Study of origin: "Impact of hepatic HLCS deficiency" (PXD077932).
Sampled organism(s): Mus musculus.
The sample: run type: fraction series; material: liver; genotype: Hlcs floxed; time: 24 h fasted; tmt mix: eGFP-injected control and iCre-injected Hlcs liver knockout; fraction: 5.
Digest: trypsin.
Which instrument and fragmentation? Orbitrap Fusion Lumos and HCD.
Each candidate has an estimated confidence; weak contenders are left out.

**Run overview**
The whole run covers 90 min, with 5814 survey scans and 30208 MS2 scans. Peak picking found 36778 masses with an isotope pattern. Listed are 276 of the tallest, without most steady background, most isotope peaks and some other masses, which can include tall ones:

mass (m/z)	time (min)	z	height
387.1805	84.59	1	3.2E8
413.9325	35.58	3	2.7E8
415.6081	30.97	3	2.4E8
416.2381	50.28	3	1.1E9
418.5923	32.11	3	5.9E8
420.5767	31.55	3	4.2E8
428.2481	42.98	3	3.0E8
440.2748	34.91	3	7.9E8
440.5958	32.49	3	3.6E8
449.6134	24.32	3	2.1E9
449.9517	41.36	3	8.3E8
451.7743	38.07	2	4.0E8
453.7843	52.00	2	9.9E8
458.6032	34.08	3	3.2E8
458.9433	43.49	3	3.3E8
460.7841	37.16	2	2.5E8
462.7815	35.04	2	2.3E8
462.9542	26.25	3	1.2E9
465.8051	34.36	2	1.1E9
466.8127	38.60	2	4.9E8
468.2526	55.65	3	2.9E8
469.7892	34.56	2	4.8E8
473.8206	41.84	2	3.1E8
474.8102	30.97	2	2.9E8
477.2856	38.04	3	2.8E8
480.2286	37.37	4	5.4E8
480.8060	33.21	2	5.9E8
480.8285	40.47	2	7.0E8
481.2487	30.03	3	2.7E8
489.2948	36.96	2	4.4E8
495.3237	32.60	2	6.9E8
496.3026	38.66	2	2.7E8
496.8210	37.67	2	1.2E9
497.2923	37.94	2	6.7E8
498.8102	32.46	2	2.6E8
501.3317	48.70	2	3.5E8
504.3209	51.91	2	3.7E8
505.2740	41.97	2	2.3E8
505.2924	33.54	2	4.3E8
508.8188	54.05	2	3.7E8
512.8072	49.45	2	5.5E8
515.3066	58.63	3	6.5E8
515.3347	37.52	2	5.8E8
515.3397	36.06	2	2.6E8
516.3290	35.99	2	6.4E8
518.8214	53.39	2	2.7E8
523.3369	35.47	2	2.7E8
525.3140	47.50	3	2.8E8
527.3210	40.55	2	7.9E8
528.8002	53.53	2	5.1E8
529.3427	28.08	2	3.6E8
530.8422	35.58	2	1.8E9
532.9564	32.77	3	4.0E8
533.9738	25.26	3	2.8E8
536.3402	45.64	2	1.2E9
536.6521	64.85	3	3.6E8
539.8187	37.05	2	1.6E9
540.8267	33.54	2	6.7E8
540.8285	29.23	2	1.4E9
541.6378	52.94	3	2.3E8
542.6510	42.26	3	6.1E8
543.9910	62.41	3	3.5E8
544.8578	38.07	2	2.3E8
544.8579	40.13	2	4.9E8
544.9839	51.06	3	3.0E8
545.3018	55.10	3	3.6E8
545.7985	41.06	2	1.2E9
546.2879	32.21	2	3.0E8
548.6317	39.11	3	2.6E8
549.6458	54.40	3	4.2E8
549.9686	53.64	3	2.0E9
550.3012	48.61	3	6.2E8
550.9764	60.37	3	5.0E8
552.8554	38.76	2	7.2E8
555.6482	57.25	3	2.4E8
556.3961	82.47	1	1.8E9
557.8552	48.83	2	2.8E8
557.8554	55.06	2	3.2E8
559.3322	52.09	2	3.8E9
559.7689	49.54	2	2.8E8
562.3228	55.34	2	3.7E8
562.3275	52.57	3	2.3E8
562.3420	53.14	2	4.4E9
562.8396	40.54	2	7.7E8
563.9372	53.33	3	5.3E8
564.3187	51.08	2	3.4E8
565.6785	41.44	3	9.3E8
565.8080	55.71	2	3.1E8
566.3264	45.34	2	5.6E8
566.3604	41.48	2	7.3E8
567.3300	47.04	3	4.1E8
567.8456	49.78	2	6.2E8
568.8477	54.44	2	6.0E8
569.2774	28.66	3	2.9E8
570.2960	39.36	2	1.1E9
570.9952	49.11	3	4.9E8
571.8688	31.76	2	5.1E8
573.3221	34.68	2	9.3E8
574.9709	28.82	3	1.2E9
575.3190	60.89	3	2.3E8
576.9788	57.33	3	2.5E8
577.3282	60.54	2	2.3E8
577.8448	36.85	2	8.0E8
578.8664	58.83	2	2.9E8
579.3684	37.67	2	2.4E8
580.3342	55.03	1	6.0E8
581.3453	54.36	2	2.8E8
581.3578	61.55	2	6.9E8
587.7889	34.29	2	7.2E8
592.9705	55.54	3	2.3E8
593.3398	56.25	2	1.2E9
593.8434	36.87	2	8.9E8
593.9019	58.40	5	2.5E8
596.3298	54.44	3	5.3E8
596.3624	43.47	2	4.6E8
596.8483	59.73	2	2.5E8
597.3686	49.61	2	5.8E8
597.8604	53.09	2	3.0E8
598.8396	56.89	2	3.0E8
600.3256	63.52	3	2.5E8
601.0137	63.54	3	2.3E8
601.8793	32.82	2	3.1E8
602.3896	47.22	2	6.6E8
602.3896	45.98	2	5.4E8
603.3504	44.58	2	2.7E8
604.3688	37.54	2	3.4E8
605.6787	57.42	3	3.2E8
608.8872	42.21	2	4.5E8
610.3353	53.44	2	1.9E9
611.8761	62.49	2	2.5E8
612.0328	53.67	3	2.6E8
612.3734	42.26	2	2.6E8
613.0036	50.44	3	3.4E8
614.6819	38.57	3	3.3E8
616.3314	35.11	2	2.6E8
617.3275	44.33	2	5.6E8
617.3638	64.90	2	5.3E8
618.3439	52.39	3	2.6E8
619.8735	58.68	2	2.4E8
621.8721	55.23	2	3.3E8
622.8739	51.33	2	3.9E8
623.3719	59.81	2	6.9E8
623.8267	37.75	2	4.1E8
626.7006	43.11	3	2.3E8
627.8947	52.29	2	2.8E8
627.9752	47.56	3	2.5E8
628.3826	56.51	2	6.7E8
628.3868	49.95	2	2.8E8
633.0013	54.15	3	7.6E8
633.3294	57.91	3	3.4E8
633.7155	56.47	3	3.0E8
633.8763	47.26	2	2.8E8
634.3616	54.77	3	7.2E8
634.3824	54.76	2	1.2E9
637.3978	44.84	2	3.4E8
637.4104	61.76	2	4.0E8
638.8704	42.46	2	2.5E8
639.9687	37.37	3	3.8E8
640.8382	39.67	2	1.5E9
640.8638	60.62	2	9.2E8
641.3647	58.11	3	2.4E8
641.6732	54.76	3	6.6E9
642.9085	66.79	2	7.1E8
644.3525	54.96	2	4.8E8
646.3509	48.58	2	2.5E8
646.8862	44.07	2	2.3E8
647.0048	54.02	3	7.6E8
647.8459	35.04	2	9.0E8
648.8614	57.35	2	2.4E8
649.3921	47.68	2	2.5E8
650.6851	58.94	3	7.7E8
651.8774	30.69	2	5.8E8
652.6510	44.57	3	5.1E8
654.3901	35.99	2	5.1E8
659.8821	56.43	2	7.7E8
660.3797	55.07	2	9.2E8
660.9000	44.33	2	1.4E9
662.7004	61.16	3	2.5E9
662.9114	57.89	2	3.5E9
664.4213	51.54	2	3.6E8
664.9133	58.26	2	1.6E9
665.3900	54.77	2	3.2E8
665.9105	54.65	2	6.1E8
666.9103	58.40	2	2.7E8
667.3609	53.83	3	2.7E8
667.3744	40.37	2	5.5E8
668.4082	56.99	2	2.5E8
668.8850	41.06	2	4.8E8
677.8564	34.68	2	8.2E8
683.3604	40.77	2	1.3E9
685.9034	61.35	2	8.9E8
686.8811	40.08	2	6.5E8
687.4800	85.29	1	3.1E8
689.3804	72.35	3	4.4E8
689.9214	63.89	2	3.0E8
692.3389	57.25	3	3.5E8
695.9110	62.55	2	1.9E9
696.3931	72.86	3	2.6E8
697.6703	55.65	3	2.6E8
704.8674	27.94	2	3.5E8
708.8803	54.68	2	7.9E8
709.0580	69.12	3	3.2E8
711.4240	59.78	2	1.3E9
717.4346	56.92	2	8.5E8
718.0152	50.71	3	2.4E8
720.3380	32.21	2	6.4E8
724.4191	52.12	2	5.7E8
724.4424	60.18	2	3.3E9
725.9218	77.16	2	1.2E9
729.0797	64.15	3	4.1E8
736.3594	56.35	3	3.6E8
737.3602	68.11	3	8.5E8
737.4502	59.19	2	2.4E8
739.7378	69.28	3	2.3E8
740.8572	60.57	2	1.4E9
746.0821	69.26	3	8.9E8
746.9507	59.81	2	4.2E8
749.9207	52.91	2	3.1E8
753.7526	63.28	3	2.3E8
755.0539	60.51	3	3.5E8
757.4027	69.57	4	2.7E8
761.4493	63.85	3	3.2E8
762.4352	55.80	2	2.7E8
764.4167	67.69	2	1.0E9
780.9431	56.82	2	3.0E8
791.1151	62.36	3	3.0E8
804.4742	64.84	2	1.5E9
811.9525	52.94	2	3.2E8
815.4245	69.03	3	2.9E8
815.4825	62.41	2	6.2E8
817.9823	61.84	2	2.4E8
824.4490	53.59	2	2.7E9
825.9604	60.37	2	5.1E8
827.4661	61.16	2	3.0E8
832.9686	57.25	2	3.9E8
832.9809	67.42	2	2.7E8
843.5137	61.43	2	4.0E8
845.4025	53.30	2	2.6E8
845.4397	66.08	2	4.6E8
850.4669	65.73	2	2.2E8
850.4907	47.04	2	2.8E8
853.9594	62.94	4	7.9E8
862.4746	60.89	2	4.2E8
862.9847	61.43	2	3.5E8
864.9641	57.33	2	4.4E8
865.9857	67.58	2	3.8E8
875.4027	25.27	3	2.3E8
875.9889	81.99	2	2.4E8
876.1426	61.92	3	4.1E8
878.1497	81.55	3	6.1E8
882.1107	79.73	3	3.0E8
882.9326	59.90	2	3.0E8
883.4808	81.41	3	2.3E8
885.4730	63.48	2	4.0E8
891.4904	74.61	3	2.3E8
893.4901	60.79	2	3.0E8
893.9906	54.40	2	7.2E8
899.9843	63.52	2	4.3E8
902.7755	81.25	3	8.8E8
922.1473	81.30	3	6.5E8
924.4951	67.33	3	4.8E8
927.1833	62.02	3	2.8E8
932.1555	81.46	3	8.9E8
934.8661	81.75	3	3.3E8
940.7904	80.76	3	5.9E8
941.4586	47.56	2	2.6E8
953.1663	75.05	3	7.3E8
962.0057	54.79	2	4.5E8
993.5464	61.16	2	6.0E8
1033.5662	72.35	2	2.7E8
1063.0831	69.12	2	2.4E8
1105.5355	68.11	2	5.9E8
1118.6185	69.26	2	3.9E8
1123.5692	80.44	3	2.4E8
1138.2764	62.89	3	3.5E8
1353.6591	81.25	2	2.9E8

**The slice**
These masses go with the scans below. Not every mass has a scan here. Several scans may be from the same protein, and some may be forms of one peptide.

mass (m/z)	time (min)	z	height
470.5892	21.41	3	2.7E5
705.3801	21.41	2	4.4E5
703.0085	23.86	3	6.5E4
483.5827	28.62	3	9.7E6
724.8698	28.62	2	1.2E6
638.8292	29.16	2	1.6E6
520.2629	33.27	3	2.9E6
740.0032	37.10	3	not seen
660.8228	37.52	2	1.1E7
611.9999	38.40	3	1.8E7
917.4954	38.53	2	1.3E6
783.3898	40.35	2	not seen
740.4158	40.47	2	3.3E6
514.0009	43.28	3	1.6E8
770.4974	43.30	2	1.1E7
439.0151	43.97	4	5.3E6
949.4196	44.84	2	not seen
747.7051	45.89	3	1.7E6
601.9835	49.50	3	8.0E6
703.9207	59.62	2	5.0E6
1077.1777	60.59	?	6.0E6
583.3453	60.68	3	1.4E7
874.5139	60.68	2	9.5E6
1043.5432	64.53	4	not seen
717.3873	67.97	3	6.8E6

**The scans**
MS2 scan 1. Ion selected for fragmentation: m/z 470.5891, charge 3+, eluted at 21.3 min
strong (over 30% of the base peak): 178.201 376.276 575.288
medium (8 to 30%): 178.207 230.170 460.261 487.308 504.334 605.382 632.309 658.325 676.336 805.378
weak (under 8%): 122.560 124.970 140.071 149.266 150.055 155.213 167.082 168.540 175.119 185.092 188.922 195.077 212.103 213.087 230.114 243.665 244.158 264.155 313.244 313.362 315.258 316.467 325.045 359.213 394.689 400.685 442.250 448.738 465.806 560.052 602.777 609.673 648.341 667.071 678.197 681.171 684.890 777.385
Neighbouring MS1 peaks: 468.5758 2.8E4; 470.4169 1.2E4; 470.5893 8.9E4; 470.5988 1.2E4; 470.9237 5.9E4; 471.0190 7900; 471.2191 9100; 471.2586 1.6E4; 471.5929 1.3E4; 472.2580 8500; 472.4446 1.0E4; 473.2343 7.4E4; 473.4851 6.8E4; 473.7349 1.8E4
Fragment matches: 212.103 is int TQ-H2O, 230.114 is int TQ, 230.170 is whole tag, 244.158 is y2-NH3 2+, 359.213 is b1, 376.276 is y1, 442.250 is b2-H2O, 460.261 is b2, 487.308 is y2-NH3, 504.334 is y2, 575.288 is b3, 605.382 is y3, 648.341 is a4, 658.325 is b4-H2O, 676.336 is b4, 777.385 is a5, 805.378 is b5
Leading candidate: [TMT6plex]-ETDTETQK[TMT6plex]
Reliability: 99%
Source protein: Erbin (Erbin, Q80TH2)

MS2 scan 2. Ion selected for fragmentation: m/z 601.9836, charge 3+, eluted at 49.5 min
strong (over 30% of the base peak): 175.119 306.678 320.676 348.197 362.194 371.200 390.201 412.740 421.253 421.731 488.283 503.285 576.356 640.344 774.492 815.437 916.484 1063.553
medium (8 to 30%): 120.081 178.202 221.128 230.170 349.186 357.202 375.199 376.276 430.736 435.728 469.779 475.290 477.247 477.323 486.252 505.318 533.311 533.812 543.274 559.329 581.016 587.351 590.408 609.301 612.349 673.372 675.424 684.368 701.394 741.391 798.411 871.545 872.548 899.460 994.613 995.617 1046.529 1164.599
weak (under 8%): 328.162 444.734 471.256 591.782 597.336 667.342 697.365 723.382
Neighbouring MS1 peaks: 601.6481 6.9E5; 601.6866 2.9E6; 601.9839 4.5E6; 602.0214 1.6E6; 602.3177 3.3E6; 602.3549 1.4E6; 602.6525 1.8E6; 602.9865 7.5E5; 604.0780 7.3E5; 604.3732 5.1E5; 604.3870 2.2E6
Fragment matches: 120.081 is imm. F, 175.119 is y1, 230.170 is whole tag, 320.676 is b3 2+, 328.162 is int NNV, 362.194 is b4-H2O 2+, 371.200 is b4 2+, 375.199 is y3, 390.201 is b1, 435.728 is b5-H2O 2+, 444.734 is b5 2+, 471.256 is y4-NH3, 475.290 is a2, 486.252 is b6-H2O 2+, 488.283 is y4, 503.285 is b2, 543.274 is b7-H2O 2+, 587.351 is y5, 609.301 is b8 2+, 612.349 is a3, 640.344 is b3, 684.368 is y6-NH3, 701.394 is y6, 723.382 is b4-H2O, 741.391 is b4, 798.411 is y7-NH3, 815.437 is y7, 899.460 is y8-NH3, 916.484 is y8, 1046.529 is y9-NH3, 1063.553 is y9, 1164.599 is y10
Leading candidate: [TMT6plex]-C[Carbamidomethyl]LHTFTNNVIAER
Reliability: 99%
Source protein: Cytochrome P450 4V2 (Cyp4v2, Q9DBW0)

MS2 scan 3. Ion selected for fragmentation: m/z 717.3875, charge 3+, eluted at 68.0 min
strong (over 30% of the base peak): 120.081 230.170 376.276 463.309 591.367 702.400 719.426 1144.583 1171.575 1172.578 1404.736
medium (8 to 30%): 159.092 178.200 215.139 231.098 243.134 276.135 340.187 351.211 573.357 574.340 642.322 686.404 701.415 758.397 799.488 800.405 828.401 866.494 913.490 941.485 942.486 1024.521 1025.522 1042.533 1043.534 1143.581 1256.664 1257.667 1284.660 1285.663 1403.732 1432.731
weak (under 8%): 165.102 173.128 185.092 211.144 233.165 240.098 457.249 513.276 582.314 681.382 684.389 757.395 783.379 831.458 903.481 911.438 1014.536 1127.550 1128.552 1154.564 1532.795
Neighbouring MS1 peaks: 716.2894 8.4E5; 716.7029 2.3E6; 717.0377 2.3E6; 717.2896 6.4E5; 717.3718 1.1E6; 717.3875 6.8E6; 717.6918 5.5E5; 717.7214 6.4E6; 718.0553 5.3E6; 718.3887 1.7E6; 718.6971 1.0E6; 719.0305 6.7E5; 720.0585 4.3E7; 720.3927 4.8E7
Fragment matches: 120.081 is imm. F, 159.092 is imm. W, 215.139 is int LT, 230.170 is whole tag, 231.098 is int TE, 243.134 is int EL, 276.135 is int FQ, 351.211 is y4-H2O 2+, 376.276 is y1, 463.309 is y2, 513.276 is b4, 573.357 is y3-H2O, 574.340 is y3-NH3, 591.367 is y3, 642.322 is b5, 701.415 is y4-H2O, 702.400 is y4-NH3, 719.426 is y4, 800.405 is a6, 828.401 is b6, 866.494 is y5, 913.490 is a7, 941.485 is b7, 942.486 is b7 13C, 1014.536 is a8, 1024.521 is b8-H2O, 1025.522 is b8-H2O 13C, 1042.533 is b8, 1043.534 is b8 13C, 1143.581 is a9, 1144.583 is a9 13C, 1171.575 is b9, 1172.578 is b9 13C, 1256.664 is a10, 1284.660 is b10, 1285.663 is b10 13C
Leading candidate: LQDREWLTELFQQSK[TMT6plex]
Reliability: 99%
Source protein: Eukaryotic translation initiation factor 4 gamma 2 (Eif4g2, Q62448)

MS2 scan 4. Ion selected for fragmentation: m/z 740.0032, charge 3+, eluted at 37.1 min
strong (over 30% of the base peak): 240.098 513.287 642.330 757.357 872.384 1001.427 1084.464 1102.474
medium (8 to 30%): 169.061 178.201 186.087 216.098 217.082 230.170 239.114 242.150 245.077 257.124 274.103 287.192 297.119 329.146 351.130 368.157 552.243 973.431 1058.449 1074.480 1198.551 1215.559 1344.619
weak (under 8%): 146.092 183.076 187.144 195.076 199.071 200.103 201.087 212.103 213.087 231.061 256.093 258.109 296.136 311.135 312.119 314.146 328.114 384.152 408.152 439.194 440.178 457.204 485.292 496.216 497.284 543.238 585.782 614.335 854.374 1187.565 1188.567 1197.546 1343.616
Fragment matches: 183.076 is int AE-H2O, 186.087 is int QG, 200.103 is int QA, 201.087 is int AE, 216.098 is y2-H2O, 217.082 is y2-NH3, 230.170 is whole tag, 231.061 is int DD, 240.098 is int EQ-H2O, 242.150 is int IQ, 245.077 is int ED, 257.124 is int QQ, 258.109 is int EQ, 274.103 is y3-NH3, 287.192 is b1, 311.135 is int QAE-H2O, 314.146 is int QQG, 329.146 is int QAE, 457.204 is int QAEQ, 485.292 is a3, 513.287 is b3, 614.335 is a4, 642.330 is b4, 757.357 is b5, 854.374 is b6-H2O, 872.384 is b6, 973.431 is a7, 1001.427 is b7, 1074.480 is a8, 1084.464 is b8-H2O, 1102.474 is b8, 1187.565 is a9, 1188.567 is a9 13C, 1197.546 is b9-H2O, 1198.551 is b9-H2O 13C, 1215.559 is b9, 1343.616 is b10, 1344.619 is b10 13C
Leading candidate: [TMT6plex]-GPEEDDETIQAEQQQGQS
Reliability: 99%
Source protein: Evolutionarily conserved signaling intermediate in Toll pathway, mitochondrial (Ecsit, Q9QZH6)

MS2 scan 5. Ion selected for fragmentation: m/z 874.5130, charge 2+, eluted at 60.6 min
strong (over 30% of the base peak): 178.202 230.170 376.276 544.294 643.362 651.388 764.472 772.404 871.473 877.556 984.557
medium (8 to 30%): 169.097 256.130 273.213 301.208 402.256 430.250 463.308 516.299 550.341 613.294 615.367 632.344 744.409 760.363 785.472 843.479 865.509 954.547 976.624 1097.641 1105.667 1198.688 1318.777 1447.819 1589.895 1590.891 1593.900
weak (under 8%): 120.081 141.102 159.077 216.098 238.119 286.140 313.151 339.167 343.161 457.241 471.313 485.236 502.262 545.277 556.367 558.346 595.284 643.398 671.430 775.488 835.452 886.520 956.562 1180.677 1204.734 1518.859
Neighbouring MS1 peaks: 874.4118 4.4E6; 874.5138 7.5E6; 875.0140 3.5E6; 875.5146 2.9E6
Fragment matches: 230.170 is whole tag, 273.213 is a1, 301.208 is b1, 343.161 is int ENV, 376.276 is y1, 402.256 is a2, 430.250 is b2, 463.308 is y2, 516.299 is a3, 544.294 is b3, 550.341 is y3, 615.367 is a4, 643.362 is b4, 651.388 is y4, 744.409 is a5, 764.472 is y5, 772.404 is b5, 843.479 is a6, 865.509 is prec-H2O 2+, 871.473 is b6, 877.556 is y6, 956.562 is a7, 976.624 is y7, 984.557 is b7, 1097.641 is b8, 1105.667 is y8, 1180.677 is b9-H2O, 1198.688 is b9, 1204.734 is y9, 1318.777 is y10, 1447.819 is y11
Leading candidate: [TMT6plex]-AENVEVILTSSK[TMT6plex]
Reliability: 99%
Source protein: Cytochrome P450 4V2 (Cyp4v2, Q9DBW0)

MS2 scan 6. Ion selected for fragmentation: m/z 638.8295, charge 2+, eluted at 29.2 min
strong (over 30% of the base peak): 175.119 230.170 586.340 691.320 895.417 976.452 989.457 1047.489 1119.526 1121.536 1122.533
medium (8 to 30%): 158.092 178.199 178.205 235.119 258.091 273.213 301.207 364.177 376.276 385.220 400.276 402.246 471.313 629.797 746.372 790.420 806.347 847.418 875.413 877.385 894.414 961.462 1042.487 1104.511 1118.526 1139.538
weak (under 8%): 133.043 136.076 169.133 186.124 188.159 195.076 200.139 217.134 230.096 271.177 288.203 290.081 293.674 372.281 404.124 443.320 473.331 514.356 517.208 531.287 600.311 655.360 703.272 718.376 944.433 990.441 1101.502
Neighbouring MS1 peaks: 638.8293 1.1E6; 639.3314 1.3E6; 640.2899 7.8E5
Fragment matches: 133.043 is imm. C(cam), 158.092 is y1-NH3, 175.119 is y1, 230.170 is whole tag, 271.177 is y2-NH3, 273.213 is a1, 288.203 is y2, 290.081 is int C[Carbamidomethyl]E, 301.207 is b1, 372.281 is a2, 385.220 is y3-NH3, 400.276 is b2, 402.246 is y3, 404.124 is int C[Carbamidomethyl]EN, 443.320 is a3, 471.313 is b3, 517.208 is int C[Carbamidomethyl]ENI, 531.287 is y4, 586.340 is b4, 691.320 is y5, 718.376 is a5, 746.372 is b5, 806.347 is y6, 847.418 is a6, 875.413 is b6, 877.385 is y7, 961.462 is a7, 976.452 is y8, 989.457 is b7
Leading candidate: [TMT6plex]-AVADC[Carbamidomethyl]ENIR
Reliability: 99%
Source protein: GrpE protein homolog 2, mitochondrial (Grpel2, O88396)

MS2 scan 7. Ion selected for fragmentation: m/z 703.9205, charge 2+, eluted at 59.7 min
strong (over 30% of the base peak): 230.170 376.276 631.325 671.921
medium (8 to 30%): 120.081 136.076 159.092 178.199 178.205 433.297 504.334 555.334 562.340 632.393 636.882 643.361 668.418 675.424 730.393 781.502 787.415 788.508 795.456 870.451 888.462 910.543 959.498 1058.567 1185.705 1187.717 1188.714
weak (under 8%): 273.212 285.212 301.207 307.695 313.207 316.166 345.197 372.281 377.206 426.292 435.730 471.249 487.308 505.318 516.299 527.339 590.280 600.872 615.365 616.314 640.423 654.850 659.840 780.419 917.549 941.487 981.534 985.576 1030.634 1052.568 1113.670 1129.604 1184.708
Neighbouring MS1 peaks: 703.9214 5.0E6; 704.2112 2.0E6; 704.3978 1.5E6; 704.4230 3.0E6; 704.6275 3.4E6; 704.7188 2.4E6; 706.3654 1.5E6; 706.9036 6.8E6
Fragment matches: 230.170 is whole tag, 376.276 is y1, 377.206 is b1, 426.292 is b2-CH4SO, 433.297 is y2, 555.334 is b3-CH4SO, 562.340 is y3, 668.418 is b4-CH4SO, 671.921 is prec-CH4SO 2+, 675.424 is y4, 781.502 is b5-CH4SO, 788.508 is y5, 910.543 is b6-CH4SO, 917.549 is y6, 1030.634 is y7
Leading candidate: [TMT6plex]-M[Oxidation]LEILEGK[TMT6plex]
Reliability: 90%
Source protein: Eukaryotic translation initiation factor 4 gamma 2 (Eif4g2, Q62448)

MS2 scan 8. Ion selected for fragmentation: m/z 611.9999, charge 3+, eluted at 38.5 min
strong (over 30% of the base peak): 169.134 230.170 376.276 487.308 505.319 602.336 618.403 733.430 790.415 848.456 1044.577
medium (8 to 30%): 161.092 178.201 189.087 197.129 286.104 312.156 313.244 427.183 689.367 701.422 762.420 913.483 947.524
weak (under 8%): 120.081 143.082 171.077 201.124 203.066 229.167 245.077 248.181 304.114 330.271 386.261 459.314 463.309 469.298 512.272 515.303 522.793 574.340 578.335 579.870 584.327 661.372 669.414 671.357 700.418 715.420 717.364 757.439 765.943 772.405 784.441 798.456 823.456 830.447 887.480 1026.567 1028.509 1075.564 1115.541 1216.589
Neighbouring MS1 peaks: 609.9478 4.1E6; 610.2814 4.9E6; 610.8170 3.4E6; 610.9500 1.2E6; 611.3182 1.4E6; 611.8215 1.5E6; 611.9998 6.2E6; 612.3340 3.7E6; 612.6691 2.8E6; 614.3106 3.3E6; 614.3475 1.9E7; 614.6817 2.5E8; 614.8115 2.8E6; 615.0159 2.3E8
Fragment matches: 161.092 is a2, 169.134 is int PV-CO, 171.077 is b2-H2O, 189.087 is b2, 197.129 is int PV, 203.066 is int SD, 230.170 is whole tag, 245.077 is int DE, 286.104 is b3-H2O, 304.114 is b3, 312.156 is int PVD, 376.276 is y1, 427.183 is int PVDD, 487.308 is y2-H2O, 505.319 is y2, 522.793 is y7 2+, 584.327 is int DEK[TMT6plex]-H2O, 602.336 is int DEK[TMT6plex], 618.403 is y3, 669.414 is int K[TMT6plex]PVD, 689.367 is int SDEK[TMT6plex], 701.422 is y8 2+, 715.420 is y4-H2O, 733.430 is y4, 762.420 is a5, 765.943 is y9 2+, 772.405 is b5-H2O, 790.415 is b5, 823.456 is y10 2+, 830.447 is y5-H2O, 848.456 is y5, 947.524 is y6, 1026.567 is y7-H2O, 1044.577 is y7, 1216.589 is b9
Leading candidate: TSDEK[TMT6plex]PVDDIEK[TMT6plex]
Reliability: 99%
Source protein: Large ribosomal subunit protein uL1m (Mrpl1, Q99N96)

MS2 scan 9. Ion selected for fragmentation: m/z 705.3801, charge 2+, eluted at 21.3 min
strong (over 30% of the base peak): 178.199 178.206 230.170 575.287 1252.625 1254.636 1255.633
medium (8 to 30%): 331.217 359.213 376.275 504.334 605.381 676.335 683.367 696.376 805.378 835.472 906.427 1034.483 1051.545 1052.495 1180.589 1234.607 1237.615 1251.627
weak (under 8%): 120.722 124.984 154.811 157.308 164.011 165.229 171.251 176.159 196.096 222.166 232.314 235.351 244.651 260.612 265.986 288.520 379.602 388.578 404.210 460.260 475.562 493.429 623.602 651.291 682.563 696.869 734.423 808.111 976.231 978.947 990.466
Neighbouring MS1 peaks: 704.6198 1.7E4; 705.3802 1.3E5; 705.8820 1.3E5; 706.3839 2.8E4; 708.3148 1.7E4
Same neutral mass as scan 1, in a different charge state and at about the same time. The peaks in common include scan 1's b1, b2, b3, b4, b5, y1, y2 and y3.
Fragment matches: 230.170 is whole tag, 331.217 is a1, 359.213 is b1, 376.275 is y1, 460.260 is b2, 504.334 is y2, 575.287 is b3, 605.381 is y3, 676.335 is b4, 696.376 is prec-H2O 2+, 696.869 is prec-NH3 2+, 734.423 is y4, 805.378 is b5, 835.472 is y5, 906.427 is b6, 1034.483 is b7, 1051.545 is y7
Leading candidate: [TMT6plex]-ETDTETQK[TMT6plex]
Reliability: 99%
Source protein: Erbin (Erbin, Q80TH2)

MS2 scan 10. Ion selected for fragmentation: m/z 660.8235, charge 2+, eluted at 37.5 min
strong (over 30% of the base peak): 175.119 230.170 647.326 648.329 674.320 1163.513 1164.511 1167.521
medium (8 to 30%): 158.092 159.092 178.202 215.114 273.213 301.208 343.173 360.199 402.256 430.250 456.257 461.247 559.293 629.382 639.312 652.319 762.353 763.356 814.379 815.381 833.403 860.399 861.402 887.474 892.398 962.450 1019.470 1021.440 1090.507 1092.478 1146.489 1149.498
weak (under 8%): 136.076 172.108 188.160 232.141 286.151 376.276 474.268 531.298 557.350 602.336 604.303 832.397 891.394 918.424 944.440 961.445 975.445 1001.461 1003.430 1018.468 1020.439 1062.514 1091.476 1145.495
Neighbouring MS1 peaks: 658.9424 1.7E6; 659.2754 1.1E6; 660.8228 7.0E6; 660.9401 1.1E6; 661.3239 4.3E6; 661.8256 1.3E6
Fragment matches: 158.092 is y1-NH3, 159.092 is imm. W, 175.119 is y1, 215.114 is y2-NH3, 230.170 is whole tag, 232.141 is y2, 273.213 is a1, 286.151 is y3-NH3, 301.208 is b1, 343.173 is y4-NH3, 360.199 is y4, 402.256 is a2, 430.250 is b2, 461.247 is y5, 531.298 is a3, 559.293 is b3, 647.326 is y6, 674.320 is b4, 762.353 is y7, 860.399 is b5, 891.394 is y8, 961.445 is b6, 1018.468 is b7, 1020.439 is y9
Leading candidate: [TMT6plex]-AEEDWTGAGR
Reliability: 99%
Source protein: Cytochrome P450 4V2 (Cyp4v2, Q9DBW0)

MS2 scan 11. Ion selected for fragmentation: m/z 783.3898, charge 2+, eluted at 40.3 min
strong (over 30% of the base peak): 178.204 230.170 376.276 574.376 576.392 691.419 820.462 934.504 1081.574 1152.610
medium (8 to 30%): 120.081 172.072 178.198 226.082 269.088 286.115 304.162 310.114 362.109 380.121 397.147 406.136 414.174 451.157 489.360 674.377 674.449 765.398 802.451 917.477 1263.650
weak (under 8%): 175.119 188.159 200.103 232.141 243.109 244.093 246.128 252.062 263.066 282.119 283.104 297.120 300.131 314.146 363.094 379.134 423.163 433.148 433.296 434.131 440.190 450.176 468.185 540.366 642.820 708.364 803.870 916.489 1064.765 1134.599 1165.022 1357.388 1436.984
Fragment matches: 120.081 is imm. F, 172.072 is b2, 200.103 is int QA, 226.082 is int NE-H2O, 230.170 is whole tag, 243.109 is int NQ, 244.093 is int NE, 269.088 is b3-NH3, 286.115 is b3, 300.131 is int GNQ, 314.146 is int NQA, 376.276 is y1, 397.147 is b4-NH3, 414.174 is b4, 468.185 is b5-NH3, 489.360 is y2, 576.392 is y3, 691.419 is y4, 802.451 is y5-H2O, 820.462 is y5, 916.489 is y6-H2O, 917.477 is y6-NH3, 934.504 is y6, 1081.574 is y7, 1134.599 is y8-H2O, 1152.610 is y8, 1263.650 is y9-NH3
Leading candidate: NGNQAFNEDSLK[TMT6plex]
Reliability: 99%
Source protein: Ragulator complex protein LAMTOR2 (Lamtor2, Q9JHS3)

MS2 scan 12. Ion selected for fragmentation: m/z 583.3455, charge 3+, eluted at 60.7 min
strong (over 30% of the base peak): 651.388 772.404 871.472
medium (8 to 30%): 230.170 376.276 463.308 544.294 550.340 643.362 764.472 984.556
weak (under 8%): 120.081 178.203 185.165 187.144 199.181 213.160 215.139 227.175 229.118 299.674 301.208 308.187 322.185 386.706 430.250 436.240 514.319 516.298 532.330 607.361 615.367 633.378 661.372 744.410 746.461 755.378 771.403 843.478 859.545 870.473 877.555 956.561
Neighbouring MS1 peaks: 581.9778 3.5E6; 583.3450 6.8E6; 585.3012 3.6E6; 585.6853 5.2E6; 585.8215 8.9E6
The same neutral mass as scan 5, at another charge and at about the same time. Shared peaks include that scan's b6, b7, y1, y2, y3, y4, y5 and y6.
Fragment matches: 185.165 is int VI-CO, 187.144 is int LT-CO, 199.181 is int IL-CO, 213.160 is int VI, 215.139 is int LT, 227.175 is int IL, 229.118 is int VE, 230.170 is whole tag, 301.208 is b1, 376.276 is y1, 430.250 is b2, 463.308 is y2, 516.298 is a3, 532.330 is y3-H2O, 544.294 is b3, 550.340 is y3, 615.367 is a4, 633.378 is y4-H2O, 643.362 is b4, 651.388 is y4, 744.410 is a5, 746.461 is y5-H2O, 755.378 is b5-NH3, 764.472 is y5, 772.404 is b5, 843.478 is a6, 859.545 is y6-H2O, 871.472 is b6, 877.555 is y6, 956.561 is a7, 984.556 is b7
Leading candidate: [TMT6plex]-AENVEVILTSSK[TMT6plex]
Reliability: 99%
Source protein: Cytochrome P450 4V2 (Cyp4v2, Q9DBW0)

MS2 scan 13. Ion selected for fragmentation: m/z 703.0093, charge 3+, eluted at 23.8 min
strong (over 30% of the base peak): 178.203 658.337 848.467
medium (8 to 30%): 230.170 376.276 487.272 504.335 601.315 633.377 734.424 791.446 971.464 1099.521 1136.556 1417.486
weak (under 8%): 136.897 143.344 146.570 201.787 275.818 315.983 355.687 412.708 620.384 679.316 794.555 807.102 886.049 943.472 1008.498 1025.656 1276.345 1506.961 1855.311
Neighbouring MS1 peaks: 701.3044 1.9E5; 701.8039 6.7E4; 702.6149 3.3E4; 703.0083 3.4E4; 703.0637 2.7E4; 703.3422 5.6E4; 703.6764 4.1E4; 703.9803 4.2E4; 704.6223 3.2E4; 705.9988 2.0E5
Fragment matches: 230.170 is whole tag, 376.276 is y1, 487.272 is b3, 504.335 is y2, 601.315 is b4, 633.377 is y3, 658.337 is b5, 734.424 is y4, 791.446 is y5, 848.467 is y6, 943.472 is a8, 971.464 is b8, 1008.498 is y7, 1099.521 is b9, 1136.556 is y8
Leading candidate: [TMT6plex]-AEGNGPSEQC[Carbamidomethyl]GGTEQK[TMT6plex]
Reliability: 99%
Source protein: NHS-like protein 1 (Nhsl1, Q8CAF4)

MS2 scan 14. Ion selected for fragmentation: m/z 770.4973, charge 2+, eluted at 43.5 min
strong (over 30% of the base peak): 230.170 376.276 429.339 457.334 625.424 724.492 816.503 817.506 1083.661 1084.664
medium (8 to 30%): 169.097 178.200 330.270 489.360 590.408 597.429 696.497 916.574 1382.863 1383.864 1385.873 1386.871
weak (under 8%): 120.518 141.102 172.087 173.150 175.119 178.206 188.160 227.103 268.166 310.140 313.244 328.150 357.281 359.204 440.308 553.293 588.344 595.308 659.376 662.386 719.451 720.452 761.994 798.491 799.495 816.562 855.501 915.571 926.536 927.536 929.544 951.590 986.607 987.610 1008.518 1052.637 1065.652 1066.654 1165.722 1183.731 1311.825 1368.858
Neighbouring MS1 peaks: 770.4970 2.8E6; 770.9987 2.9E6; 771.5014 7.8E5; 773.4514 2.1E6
Fragment matches: 141.102 is int PA-CO, 169.097 is int PA, 227.103 is int PE, 230.170 is whole tag, 268.166 is int VPA, 310.140 is int PET-H2O, 328.150 is int PET, 330.270 is a1, 376.276 is y1, 429.339 is a2, 440.308 is b2-NH3, 457.334 is b2, 489.360 is y2, 590.408 is y3, 595.308 is int PAVPET, 597.429 is a4, 625.424 is b4, 696.497 is a5, 719.451 is y4, 724.492 is b5, 798.491 is y5-H2O, 816.503 is y5, 915.571 is y6, 986.607 is y7, 1065.652 is y8-H2O, 1083.661 is y8
Leading candidate: K[TMT6plex]VPAVPETLK[TMT6plex]
Reliability: 85%
Competing matches: [TMT6plex]-KVPAVPETLK[TMT6plex], probability 15%
Source protein: Large ribosomal subunit protein uL30 (Rpl7, P14148)

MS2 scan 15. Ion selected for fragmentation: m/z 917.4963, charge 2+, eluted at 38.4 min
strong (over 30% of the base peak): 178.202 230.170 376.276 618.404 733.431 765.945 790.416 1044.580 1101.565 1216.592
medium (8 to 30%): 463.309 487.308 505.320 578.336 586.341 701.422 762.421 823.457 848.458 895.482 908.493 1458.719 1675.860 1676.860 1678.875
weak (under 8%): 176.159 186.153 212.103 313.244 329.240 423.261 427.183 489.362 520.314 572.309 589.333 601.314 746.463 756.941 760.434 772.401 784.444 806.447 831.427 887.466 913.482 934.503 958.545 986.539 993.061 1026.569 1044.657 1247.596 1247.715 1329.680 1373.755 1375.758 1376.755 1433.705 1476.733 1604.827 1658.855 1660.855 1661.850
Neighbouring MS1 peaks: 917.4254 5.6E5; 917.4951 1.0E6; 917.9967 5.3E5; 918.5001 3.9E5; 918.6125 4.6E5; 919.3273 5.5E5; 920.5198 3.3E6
Same neutral mass as scan 8, in a different charge state and at about the same time. Shared peaks include that scan's y2, y3, y4, y5, y7, y8 2+, y9 2+ and y10 2+.
Fragment matches: 230.170 is whole tag, 376.276 is y1, 427.183 is int PVDD, 487.308 is y2-H2O, 505.320 is y2, 618.404 is y3, 701.422 is y8 2+, 733.431 is y4, 756.941 is y9-H2O 2+, 762.421 is a5, 765.945 is y9 2+, 772.401 is b5-H2O, 790.416 is b5, 823.457 is y10 2+, 831.427 is y5-NH3, 848.458 is y5, 887.466 is b6, 908.493 is prec-H2O 2+, 958.545 is a7, 986.539 is b7, 1026.569 is y7-H2O, 1044.580 is y7, 1101.565 is b8, 1216.592 is b9, 1329.680 is b10, 1458.719 is b11
Leading candidate: TSDEK[TMT6plex]PVDDIEK[TMT6plex]
Reliability: 99%
Source protein: Large ribosomal subunit protein uL1m (Mrpl1, Q99N96)

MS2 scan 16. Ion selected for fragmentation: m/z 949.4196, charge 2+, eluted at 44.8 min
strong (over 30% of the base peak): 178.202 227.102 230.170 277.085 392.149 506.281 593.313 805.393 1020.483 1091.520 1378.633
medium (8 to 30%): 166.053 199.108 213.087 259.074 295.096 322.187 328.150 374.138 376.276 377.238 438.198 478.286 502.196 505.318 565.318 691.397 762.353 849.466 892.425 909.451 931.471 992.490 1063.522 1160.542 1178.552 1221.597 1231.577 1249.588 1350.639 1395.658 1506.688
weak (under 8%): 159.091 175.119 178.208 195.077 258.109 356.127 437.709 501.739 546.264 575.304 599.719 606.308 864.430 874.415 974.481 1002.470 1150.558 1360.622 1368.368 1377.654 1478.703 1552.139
Fragment matches: 166.053 is y1, 199.108 is int PE-CO, 213.087 is int PD, 227.102 is int PE, 230.170 is whole tag, 258.109 is int EQ, 277.085 is y2-H2O, 295.096 is y2, 328.150 is y3-CH4SO, 374.138 is y3-H2O, 377.238 is b1, 392.149 is y3, 478.286 is a2, 502.196 is y4-H2O, 506.281 is b2, 565.318 is a3, 575.304 is b3-H2O, 593.313 is b3, 805.393 is b5, 864.430 is a6, 874.415 is b6-H2O, 892.425 is b6, 992.490 is a7, 1002.470 is b7-H2O, 1020.483 is b7, 1063.522 is a8, 1091.520 is b8, 1150.558 is a9, 1160.542 is b9-H2O, 1178.552 is b9, 1221.597 is a10, 1231.577 is b10-H2O, 1249.588 is b10, 1350.639 is a11, 1360.622 is b11-H2O, 1378.633 is b11, 1478.703 is a12, 1506.688 is b12
Leading candidate: [TMT6plex]-FESPDSQASAEQPEM[Oxidation]
Reliability: 99%
Source protein: Vacuolar protein sorting-associated protein 26A (Vps26a, P40336)

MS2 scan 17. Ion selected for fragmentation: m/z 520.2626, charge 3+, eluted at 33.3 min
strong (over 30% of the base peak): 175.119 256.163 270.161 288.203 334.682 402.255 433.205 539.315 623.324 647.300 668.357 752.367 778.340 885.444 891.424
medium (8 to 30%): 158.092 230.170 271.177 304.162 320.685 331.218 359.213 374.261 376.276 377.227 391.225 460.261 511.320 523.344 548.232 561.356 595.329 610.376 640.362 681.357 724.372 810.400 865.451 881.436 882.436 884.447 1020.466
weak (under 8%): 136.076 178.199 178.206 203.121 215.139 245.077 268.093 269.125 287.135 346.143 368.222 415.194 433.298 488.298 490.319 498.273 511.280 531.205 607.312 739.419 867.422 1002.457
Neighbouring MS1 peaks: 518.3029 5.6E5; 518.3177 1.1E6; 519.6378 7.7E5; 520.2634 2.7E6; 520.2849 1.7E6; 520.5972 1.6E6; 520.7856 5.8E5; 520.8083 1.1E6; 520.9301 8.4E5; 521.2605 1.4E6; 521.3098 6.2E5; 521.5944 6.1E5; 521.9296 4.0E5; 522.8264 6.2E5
Fragment matches: 158.092 is y1-NH3, 175.119 is y1, 230.170 is whole tag, 245.077 is int DE, 270.161 is b3 2+, 287.135 is y2-NH3, 304.162 is y2, 331.218 is b1, 334.682 is b4 2+, 346.143 is int MVD, 374.261 is a2, 391.225 is b5 2+, 402.255 is b2, 415.194 is y3-H2O, 433.205 is y3, 511.320 is a3, 531.205 is y4-NH3, 539.315 is b3, 548.232 is y4, 640.362 is a4, 647.300 is y5, 668.357 is b4, 778.340 is y6, 891.424 is y7, 1002.457 is y8-H2O, 1020.466 is y8
Leading candidate: [TMT6plex]-TAHEIMVDEER
Reliability: 99%
Source protein: Large ribosomal subunit protein uL1m (Mrpl1, Q99N96)

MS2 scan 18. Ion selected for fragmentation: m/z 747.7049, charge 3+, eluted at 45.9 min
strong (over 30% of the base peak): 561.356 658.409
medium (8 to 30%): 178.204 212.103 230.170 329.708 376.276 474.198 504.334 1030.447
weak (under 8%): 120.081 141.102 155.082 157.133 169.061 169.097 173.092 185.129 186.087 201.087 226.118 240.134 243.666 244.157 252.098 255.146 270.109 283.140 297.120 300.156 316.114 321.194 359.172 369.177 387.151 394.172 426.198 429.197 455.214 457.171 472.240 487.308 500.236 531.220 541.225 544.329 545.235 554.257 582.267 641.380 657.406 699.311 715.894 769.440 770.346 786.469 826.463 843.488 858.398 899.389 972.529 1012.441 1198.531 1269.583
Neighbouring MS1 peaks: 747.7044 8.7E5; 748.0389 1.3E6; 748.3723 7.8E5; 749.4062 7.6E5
Fragment matches: 120.081 is imm. F, 141.102 is int AP-CO, 155.082 is int GP, 157.133 is a2, 169.097 is int AP, 173.092 is int AE-CO, 185.129 is b2, 186.087 is int GQ, 201.087 is int AE, 212.103 is int PN, 226.118 is int QP, 230.170 is whole tag, 240.134 is int PAA, 244.157 is y2-NH3 2+, 270.109 is int DGP, 283.140 is int APN, 316.114 is int AED, 321.194 is y4-NH3 2+, 329.708 is y4 2+, 359.172 is int PNF, 369.177 is int PAAE, 376.276 is y1, 387.151 is int AEDA, 426.198 is int PAAEG, 429.197 is b4, 472.240 is a5, 474.198 is int PNFD, 487.308 is y2-NH3, 500.236 is b5, 504.334 is y2, 531.220 is int PNFDG, 544.329 is y3-NH3, 554.257 is int PAAEGQ, 561.356 is y3, 641.380 is y4-NH3, 658.409 is y4, 769.440 is y5-NH3, 786.469 is y5, 826.463 is y6-NH3, 843.488 is y6, 858.398 is b8, 972.529 is y7, 1012.441 is b10-H2O, 1030.447 is b10, 1198.531 is b12, 1269.583 is b13
Leading candidate: LAEDAPNFDGPAAEGQPGQK[TMT6plex]
Reliability: 99%
Source protein: Eukaryotic translation initiation factor 4 gamma 2 (Eif4g2, Q62448)

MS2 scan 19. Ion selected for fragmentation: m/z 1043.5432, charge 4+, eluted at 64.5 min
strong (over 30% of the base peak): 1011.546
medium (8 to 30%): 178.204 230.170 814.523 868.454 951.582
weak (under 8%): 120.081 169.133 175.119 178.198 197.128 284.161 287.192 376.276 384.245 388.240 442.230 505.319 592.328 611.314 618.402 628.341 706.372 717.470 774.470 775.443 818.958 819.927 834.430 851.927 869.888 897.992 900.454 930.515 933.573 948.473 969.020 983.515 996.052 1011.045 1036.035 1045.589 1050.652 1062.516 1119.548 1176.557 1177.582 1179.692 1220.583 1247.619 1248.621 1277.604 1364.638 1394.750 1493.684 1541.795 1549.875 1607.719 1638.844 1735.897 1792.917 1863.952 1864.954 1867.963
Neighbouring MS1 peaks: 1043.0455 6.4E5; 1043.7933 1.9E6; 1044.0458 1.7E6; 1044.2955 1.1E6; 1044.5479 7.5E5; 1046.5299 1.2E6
Fragment matches: 120.081 is imm. F, 230.170 is whole tag, 284.161 is int PVS, 287.192 is b1, 376.276 is y1, 388.240 is b2, 442.230 is int PVSAS, 505.319 is y2, 592.328 is b4, 618.402 is y3, 706.372 is b5, 717.470 is y4, 775.443 is y12 2+, 814.523 is y5, 818.958 is y13 2+, 834.430 is b6, 897.992 is y15 2+, 933.573 is y6-H2O, 948.473 is b7, 951.582 is y6, 996.052 is y17 2+, 1045.589 is y18 2+, 1050.652 is y7, 1062.516 is b8, 1179.692 is y8, 1220.583 is b10, 1277.604 is b11, 1364.638 is b12, 1394.750 is y25-H2O 2+, 1493.684 is b13, 1549.875 is y12, 1607.719 is b14
Leading candidate: [TMT6plex]-GTGFNQNNGTGSENFGLGVVPVSASPSSVEVHPVLEK[TMT6plex] at M+1
Reliability: 98%
Source protein: YTH domain-containing family protein 3 (Ythdf3, Q8BYK6)

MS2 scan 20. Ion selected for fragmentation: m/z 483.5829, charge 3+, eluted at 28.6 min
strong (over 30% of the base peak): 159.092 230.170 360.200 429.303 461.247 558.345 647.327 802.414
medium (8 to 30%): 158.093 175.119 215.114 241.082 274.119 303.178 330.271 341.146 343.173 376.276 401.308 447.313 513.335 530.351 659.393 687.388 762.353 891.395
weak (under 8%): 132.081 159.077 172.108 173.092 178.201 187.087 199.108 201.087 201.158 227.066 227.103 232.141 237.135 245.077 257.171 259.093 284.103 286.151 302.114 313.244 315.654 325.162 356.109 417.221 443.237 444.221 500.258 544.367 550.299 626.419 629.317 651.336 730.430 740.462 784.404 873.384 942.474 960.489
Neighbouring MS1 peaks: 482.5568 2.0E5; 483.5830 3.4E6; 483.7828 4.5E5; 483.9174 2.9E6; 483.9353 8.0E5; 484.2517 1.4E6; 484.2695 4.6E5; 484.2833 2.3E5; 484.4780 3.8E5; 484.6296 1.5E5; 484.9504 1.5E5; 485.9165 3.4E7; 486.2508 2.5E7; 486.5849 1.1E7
Compared with scan 10, this peptide measures about 128.09 Da heavier. Shared peaks include scan 10's y1, y2, y4, y5, y6, y7 and y8. Shifted by that mass: that scan's b1 to 429.303 (b2 here), b2 to 558.345 (b3 here), b3 to 687.388 (b4 here), b4 to 802.414 (b5 here).
Fragment matches: 158.093 is y1-NH3, 159.077 is int TG, 159.092 is imm. W, 173.092 is int AE-CO, 175.119 is y1, 201.087 is int AE, 215.114 is y2-NH3, 227.066 is int ED-H2O, 230.170 is whole tag, 232.141 is y2, 241.082 is int EE-H2O, 245.077 is int ED, 259.093 is int EE, 274.119 is int DW-CO, 286.151 is y3-NH3, 302.114 is int DW, 303.178 is y3, 315.654 is y6-NH3 2+, 330.271 is a1, 343.173 is y4-NH3, 360.200 is y4, 401.308 is a2, 429.303 is b2, 443.237 is y5-H2O, 444.221 is y5-NH3, 461.247 is y5, 530.351 is a3, 558.345 is b3, 629.317 is y6-H2O, 647.327 is y6, 659.393 is a4, 687.388 is b4, 762.353 is y7, 784.404 is b5-H2O, 802.414 is b5, 873.384 is y8-H2O, 891.395 is y8
Leading candidate: K[TMT6plex]AEEDWTGAGR
Reliability: 98%
Source protein: Cytochrome P450 4V2 (Cyp4v2, Q9DBW0)

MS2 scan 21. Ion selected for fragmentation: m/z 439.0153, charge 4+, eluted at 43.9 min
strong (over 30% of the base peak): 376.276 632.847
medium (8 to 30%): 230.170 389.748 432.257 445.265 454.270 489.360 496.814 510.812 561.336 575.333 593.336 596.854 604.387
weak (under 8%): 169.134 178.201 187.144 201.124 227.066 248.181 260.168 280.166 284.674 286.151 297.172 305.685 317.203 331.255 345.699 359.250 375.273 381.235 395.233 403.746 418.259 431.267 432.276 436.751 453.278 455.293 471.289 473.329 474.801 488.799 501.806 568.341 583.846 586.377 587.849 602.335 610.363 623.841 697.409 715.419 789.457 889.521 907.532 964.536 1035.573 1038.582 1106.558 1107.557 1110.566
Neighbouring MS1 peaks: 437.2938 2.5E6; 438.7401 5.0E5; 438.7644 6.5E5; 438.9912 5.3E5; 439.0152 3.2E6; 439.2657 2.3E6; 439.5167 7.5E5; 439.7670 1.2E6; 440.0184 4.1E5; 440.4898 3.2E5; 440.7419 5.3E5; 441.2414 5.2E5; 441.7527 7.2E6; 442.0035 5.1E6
Fragment matches: 201.124 is int VT, 230.170 is whole tag, 297.172 is b3-NH3 2+, 305.685 is b3 2+, 317.203 is b1, 345.699 is b4-NH3 2+, 359.250 is y1-NH3, 376.276 is y1, 395.233 is b5-NH3 2+, 403.746 is b5 2+, 445.265 is b6-H2O 2+, 489.360 is y2, 501.806 is b7-H2O 2+, 510.812 is b7 2+, 575.333 is b8 2+, 586.377 is y3-H2O, 593.336 is b3-NH3, 604.387 is y3, 610.363 is b3, 623.841 is b9-H2O 2+, 632.847 is b9 2+, 715.419 is y4-H2O, 789.457 is b5-NH3, 889.521 is b6-H2O, 907.532 is b6
Leading candidate: [TMT6plex]-SHRPVTLEDLK[TMT6plex]
Reliability: 99%
Source protein: Cytochrome P450 4V2 (Cyp4v2, Q9DBW0)

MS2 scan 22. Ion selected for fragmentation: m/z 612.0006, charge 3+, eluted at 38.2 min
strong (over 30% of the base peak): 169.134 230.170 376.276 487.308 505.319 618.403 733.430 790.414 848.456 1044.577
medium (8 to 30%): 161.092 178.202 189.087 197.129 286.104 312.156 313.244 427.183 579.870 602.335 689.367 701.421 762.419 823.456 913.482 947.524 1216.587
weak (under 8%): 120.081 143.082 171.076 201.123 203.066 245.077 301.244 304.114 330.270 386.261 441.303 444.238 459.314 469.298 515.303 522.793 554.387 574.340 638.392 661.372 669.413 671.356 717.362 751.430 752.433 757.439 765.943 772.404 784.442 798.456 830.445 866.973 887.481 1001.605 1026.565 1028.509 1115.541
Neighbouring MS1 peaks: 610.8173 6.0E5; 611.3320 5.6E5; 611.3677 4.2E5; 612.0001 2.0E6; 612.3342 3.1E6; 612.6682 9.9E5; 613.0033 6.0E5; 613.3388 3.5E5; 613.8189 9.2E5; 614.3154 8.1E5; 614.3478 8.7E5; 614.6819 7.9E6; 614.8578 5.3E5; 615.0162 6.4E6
The same neutral mass as scan 15, at another charge and at about the same time. The peaks in common include that scan's y2, y3, y4, y5, y7, y8 2+, y9 2+ and y10 2+.
Fragment matches: 161.092 is a2, 169.134 is int PV-CO, 171.076 is b2-H2O, 189.087 is b2, 197.129 is int PV, 203.066 is int SD, 230.170 is whole tag, 245.077 is int DE, 286.104 is b3-H2O, 304.114 is b3, 312.156 is int PVD, 376.276 is y1, 427.183 is int PVDD, 444.238 is b6 2+, 487.308 is y2-H2O, 505.319 is y2, 522.793 is y7 2+, 554.387 is int K[TMT6plex]PV, 602.335 is int DEK[TMT6plex], 618.403 is y3, 669.413 is int K[TMT6plex]PVD, 689.367 is int SDEK[TMT6plex], 701.421 is y8 2+, 733.430 is y4, 762.419 is a5, 765.943 is y9 2+, 772.404 is b5-H2O, 790.414 is b5, 823.456 is y10 2+, 830.445 is y5-H2O, 848.456 is y5, 866.973 is y11 2+, 947.524 is y6, 1026.565 is y7-H2O, 1044.577 is y7, 1216.587 is b9
Leading candidate: TSDEK[TMT6plex]PVDDIEK[TMT6plex]
Reliability: 99%
Source protein: Large ribosomal subunit protein uL1m (Mrpl1, Q99N96)

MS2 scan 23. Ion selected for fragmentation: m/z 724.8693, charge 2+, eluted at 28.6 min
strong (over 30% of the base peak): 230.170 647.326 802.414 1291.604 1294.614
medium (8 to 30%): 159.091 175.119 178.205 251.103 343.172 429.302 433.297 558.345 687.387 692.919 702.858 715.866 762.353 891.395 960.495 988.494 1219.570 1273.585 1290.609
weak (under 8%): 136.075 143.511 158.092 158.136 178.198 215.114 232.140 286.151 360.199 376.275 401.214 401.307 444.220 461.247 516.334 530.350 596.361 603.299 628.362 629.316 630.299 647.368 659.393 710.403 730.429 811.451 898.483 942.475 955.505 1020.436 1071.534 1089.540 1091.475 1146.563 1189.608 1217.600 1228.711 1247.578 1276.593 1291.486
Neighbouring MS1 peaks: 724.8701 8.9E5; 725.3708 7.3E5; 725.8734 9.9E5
The same neutral mass as scan 20, in a different charge state and at about the same time. A modification may sit on another residue here, which would move the fragments between the two sites. Shared peaks include scan 20's b5, y1, y2, y4, y5, y6, y7 and y8.
Fragment matches: 158.092 is y1-NH3, 159.091 is imm. W, 175.119 is y1, 215.114 is y2-NH3, 230.170 is whole tag, 232.140 is y2, 286.151 is y3-NH3, 343.172 is y4-NH3, 360.199 is y4, 401.307 is a2, 429.302 is b2, 444.220 is y5-NH3, 461.247 is y5, 530.350 is a3, 558.345 is b3, 629.316 is y6-H2O, 630.299 is y6-NH3, 647.326 is y6, 659.393 is a4, 687.387 is b4, 715.866 is prec-H2O 2+, 762.353 is y7, 802.414 is b5, 891.395 is y8, 960.495 is a6, 988.494 is b6, 1020.436 is y9, 1071.534 is b7-H2O, 1089.540 is b7, 1091.475 is y10, 1146.563 is b8, 1189.608 is a9, 1217.600 is b9
Leading candidate: [TMT6plex]-KAEEDWTGAGR
Reliability: 80%
Competing matches: K[TMT6plex]AEEDWTGAGR, probability 20%
Source protein: Cytochrome P450 4V2 (Cyp4v2, Q9DBW0)

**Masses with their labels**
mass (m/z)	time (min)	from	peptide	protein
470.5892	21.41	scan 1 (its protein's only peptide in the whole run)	[TMT6plex]-ETDTETQK[TMT6plex]	Erbin (rests on one peptide)
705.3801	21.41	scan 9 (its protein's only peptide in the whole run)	[TMT6plex]-ETDTETQK[TMT6plex]	Erbin (rests on one peptide)
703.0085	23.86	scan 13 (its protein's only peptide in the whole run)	[TMT6plex]-AEGNGPSEQC[Carbamidomethyl]GGTEQK[TMT6plex]	Nhsl1 (rests on one peptide)
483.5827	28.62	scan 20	K[TMT6plex]AEEDWTGAGR	Cyp4v2
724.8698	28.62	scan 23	[TMT6plex]-KAEEDWTGAGR (site uncertain)	Cyp4v2
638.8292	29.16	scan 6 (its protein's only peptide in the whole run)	[TMT6plex]-AVADC[Carbamidomethyl]ENIR	Grpel2 (rests on one peptide)
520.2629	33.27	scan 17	[TMT6plex]-TAHEIMVDEER	Mrpl1
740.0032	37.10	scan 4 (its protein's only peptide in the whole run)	[TMT6plex]-GPEEDDETIQAEQQQGQS	Ecsit (rests on one peptide)
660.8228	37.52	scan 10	[TMT6plex]-AEEDWTGAGR	Cyp4v2
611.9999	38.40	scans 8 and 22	TSDEK[TMT6plex]PVDDIEK[TMT6plex]	Mrpl1
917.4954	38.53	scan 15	TSDEK[TMT6plex]PVDDIEK[TMT6plex]	Mrpl1
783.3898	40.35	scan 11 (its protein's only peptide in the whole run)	NGNQAFNEDSLK[TMT6plex]	Lamtor2 (rests on one peptide)
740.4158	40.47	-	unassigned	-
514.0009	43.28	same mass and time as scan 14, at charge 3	K[TMT6plex]VPAVPETLK[TMT6plex] (site uncertain)	Rpl7
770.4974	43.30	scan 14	K[TMT6plex]VPAVPETLK[TMT6plex] (site uncertain)	Rpl7
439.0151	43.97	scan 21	[TMT6plex]-SHRPVTLEDLK[TMT6plex]	Cyp4v2
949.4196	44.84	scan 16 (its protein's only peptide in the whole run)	[TMT6plex]-FESPDSQASAEQPEM[Oxidation]	Vps26a (rests on one peptide)
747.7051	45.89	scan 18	LAEDAPNFDGPAAEGQPGQK[TMT6plex]	Eif4g2
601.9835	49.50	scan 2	[TMT6plex]-C[Carbamidomethyl]LHTFTNNVIAER	Cyp4v2
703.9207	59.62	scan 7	[TMT6plex]-M[Oxidation]LEILEGK[TMT6plex]	Eif4g2
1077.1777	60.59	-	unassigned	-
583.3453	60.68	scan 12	[TMT6plex]-AENVEVILTSSK[TMT6plex]	Cyp4v2
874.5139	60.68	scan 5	[TMT6plex]-AENVEVILTSSK[TMT6plex]	Cyp4v2
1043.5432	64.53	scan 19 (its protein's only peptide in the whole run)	[TMT6plex]-GTGFNQNNGTGSENFGLGVVPVSASPSSVEVHPVLEK[TMT6plex] at M+1	Ythdf3 (rests on one peptide)
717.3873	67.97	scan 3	LQDREWLTELFQQSK[TMT6plex]	Eif4g2

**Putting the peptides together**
- Scans 2, 5, 10, 12, 20, 21 and 23: 5 peptides of Cytochrome P450 4V2 (Cyp4v2, Q9DBW0). These scans cover residues 105-116, 260-272, 277-287 and 366-376 of its 525 residues.
- Scans 3, 7 and 18: 3 peptides of Eukaryotic translation initiation factor 4 gamma 2 (Eif4g2, Q62448). These scans cover residues 139-158, 683-697 and 714-721 of its 906 residues.
- Scans 8, 15, 17 and 22: 2 peptides of Large ribosomal subunit protein uL1m (Mrpl1, Q99N96). These scans cover residues 65-76 and 244-254 of its 336 residues.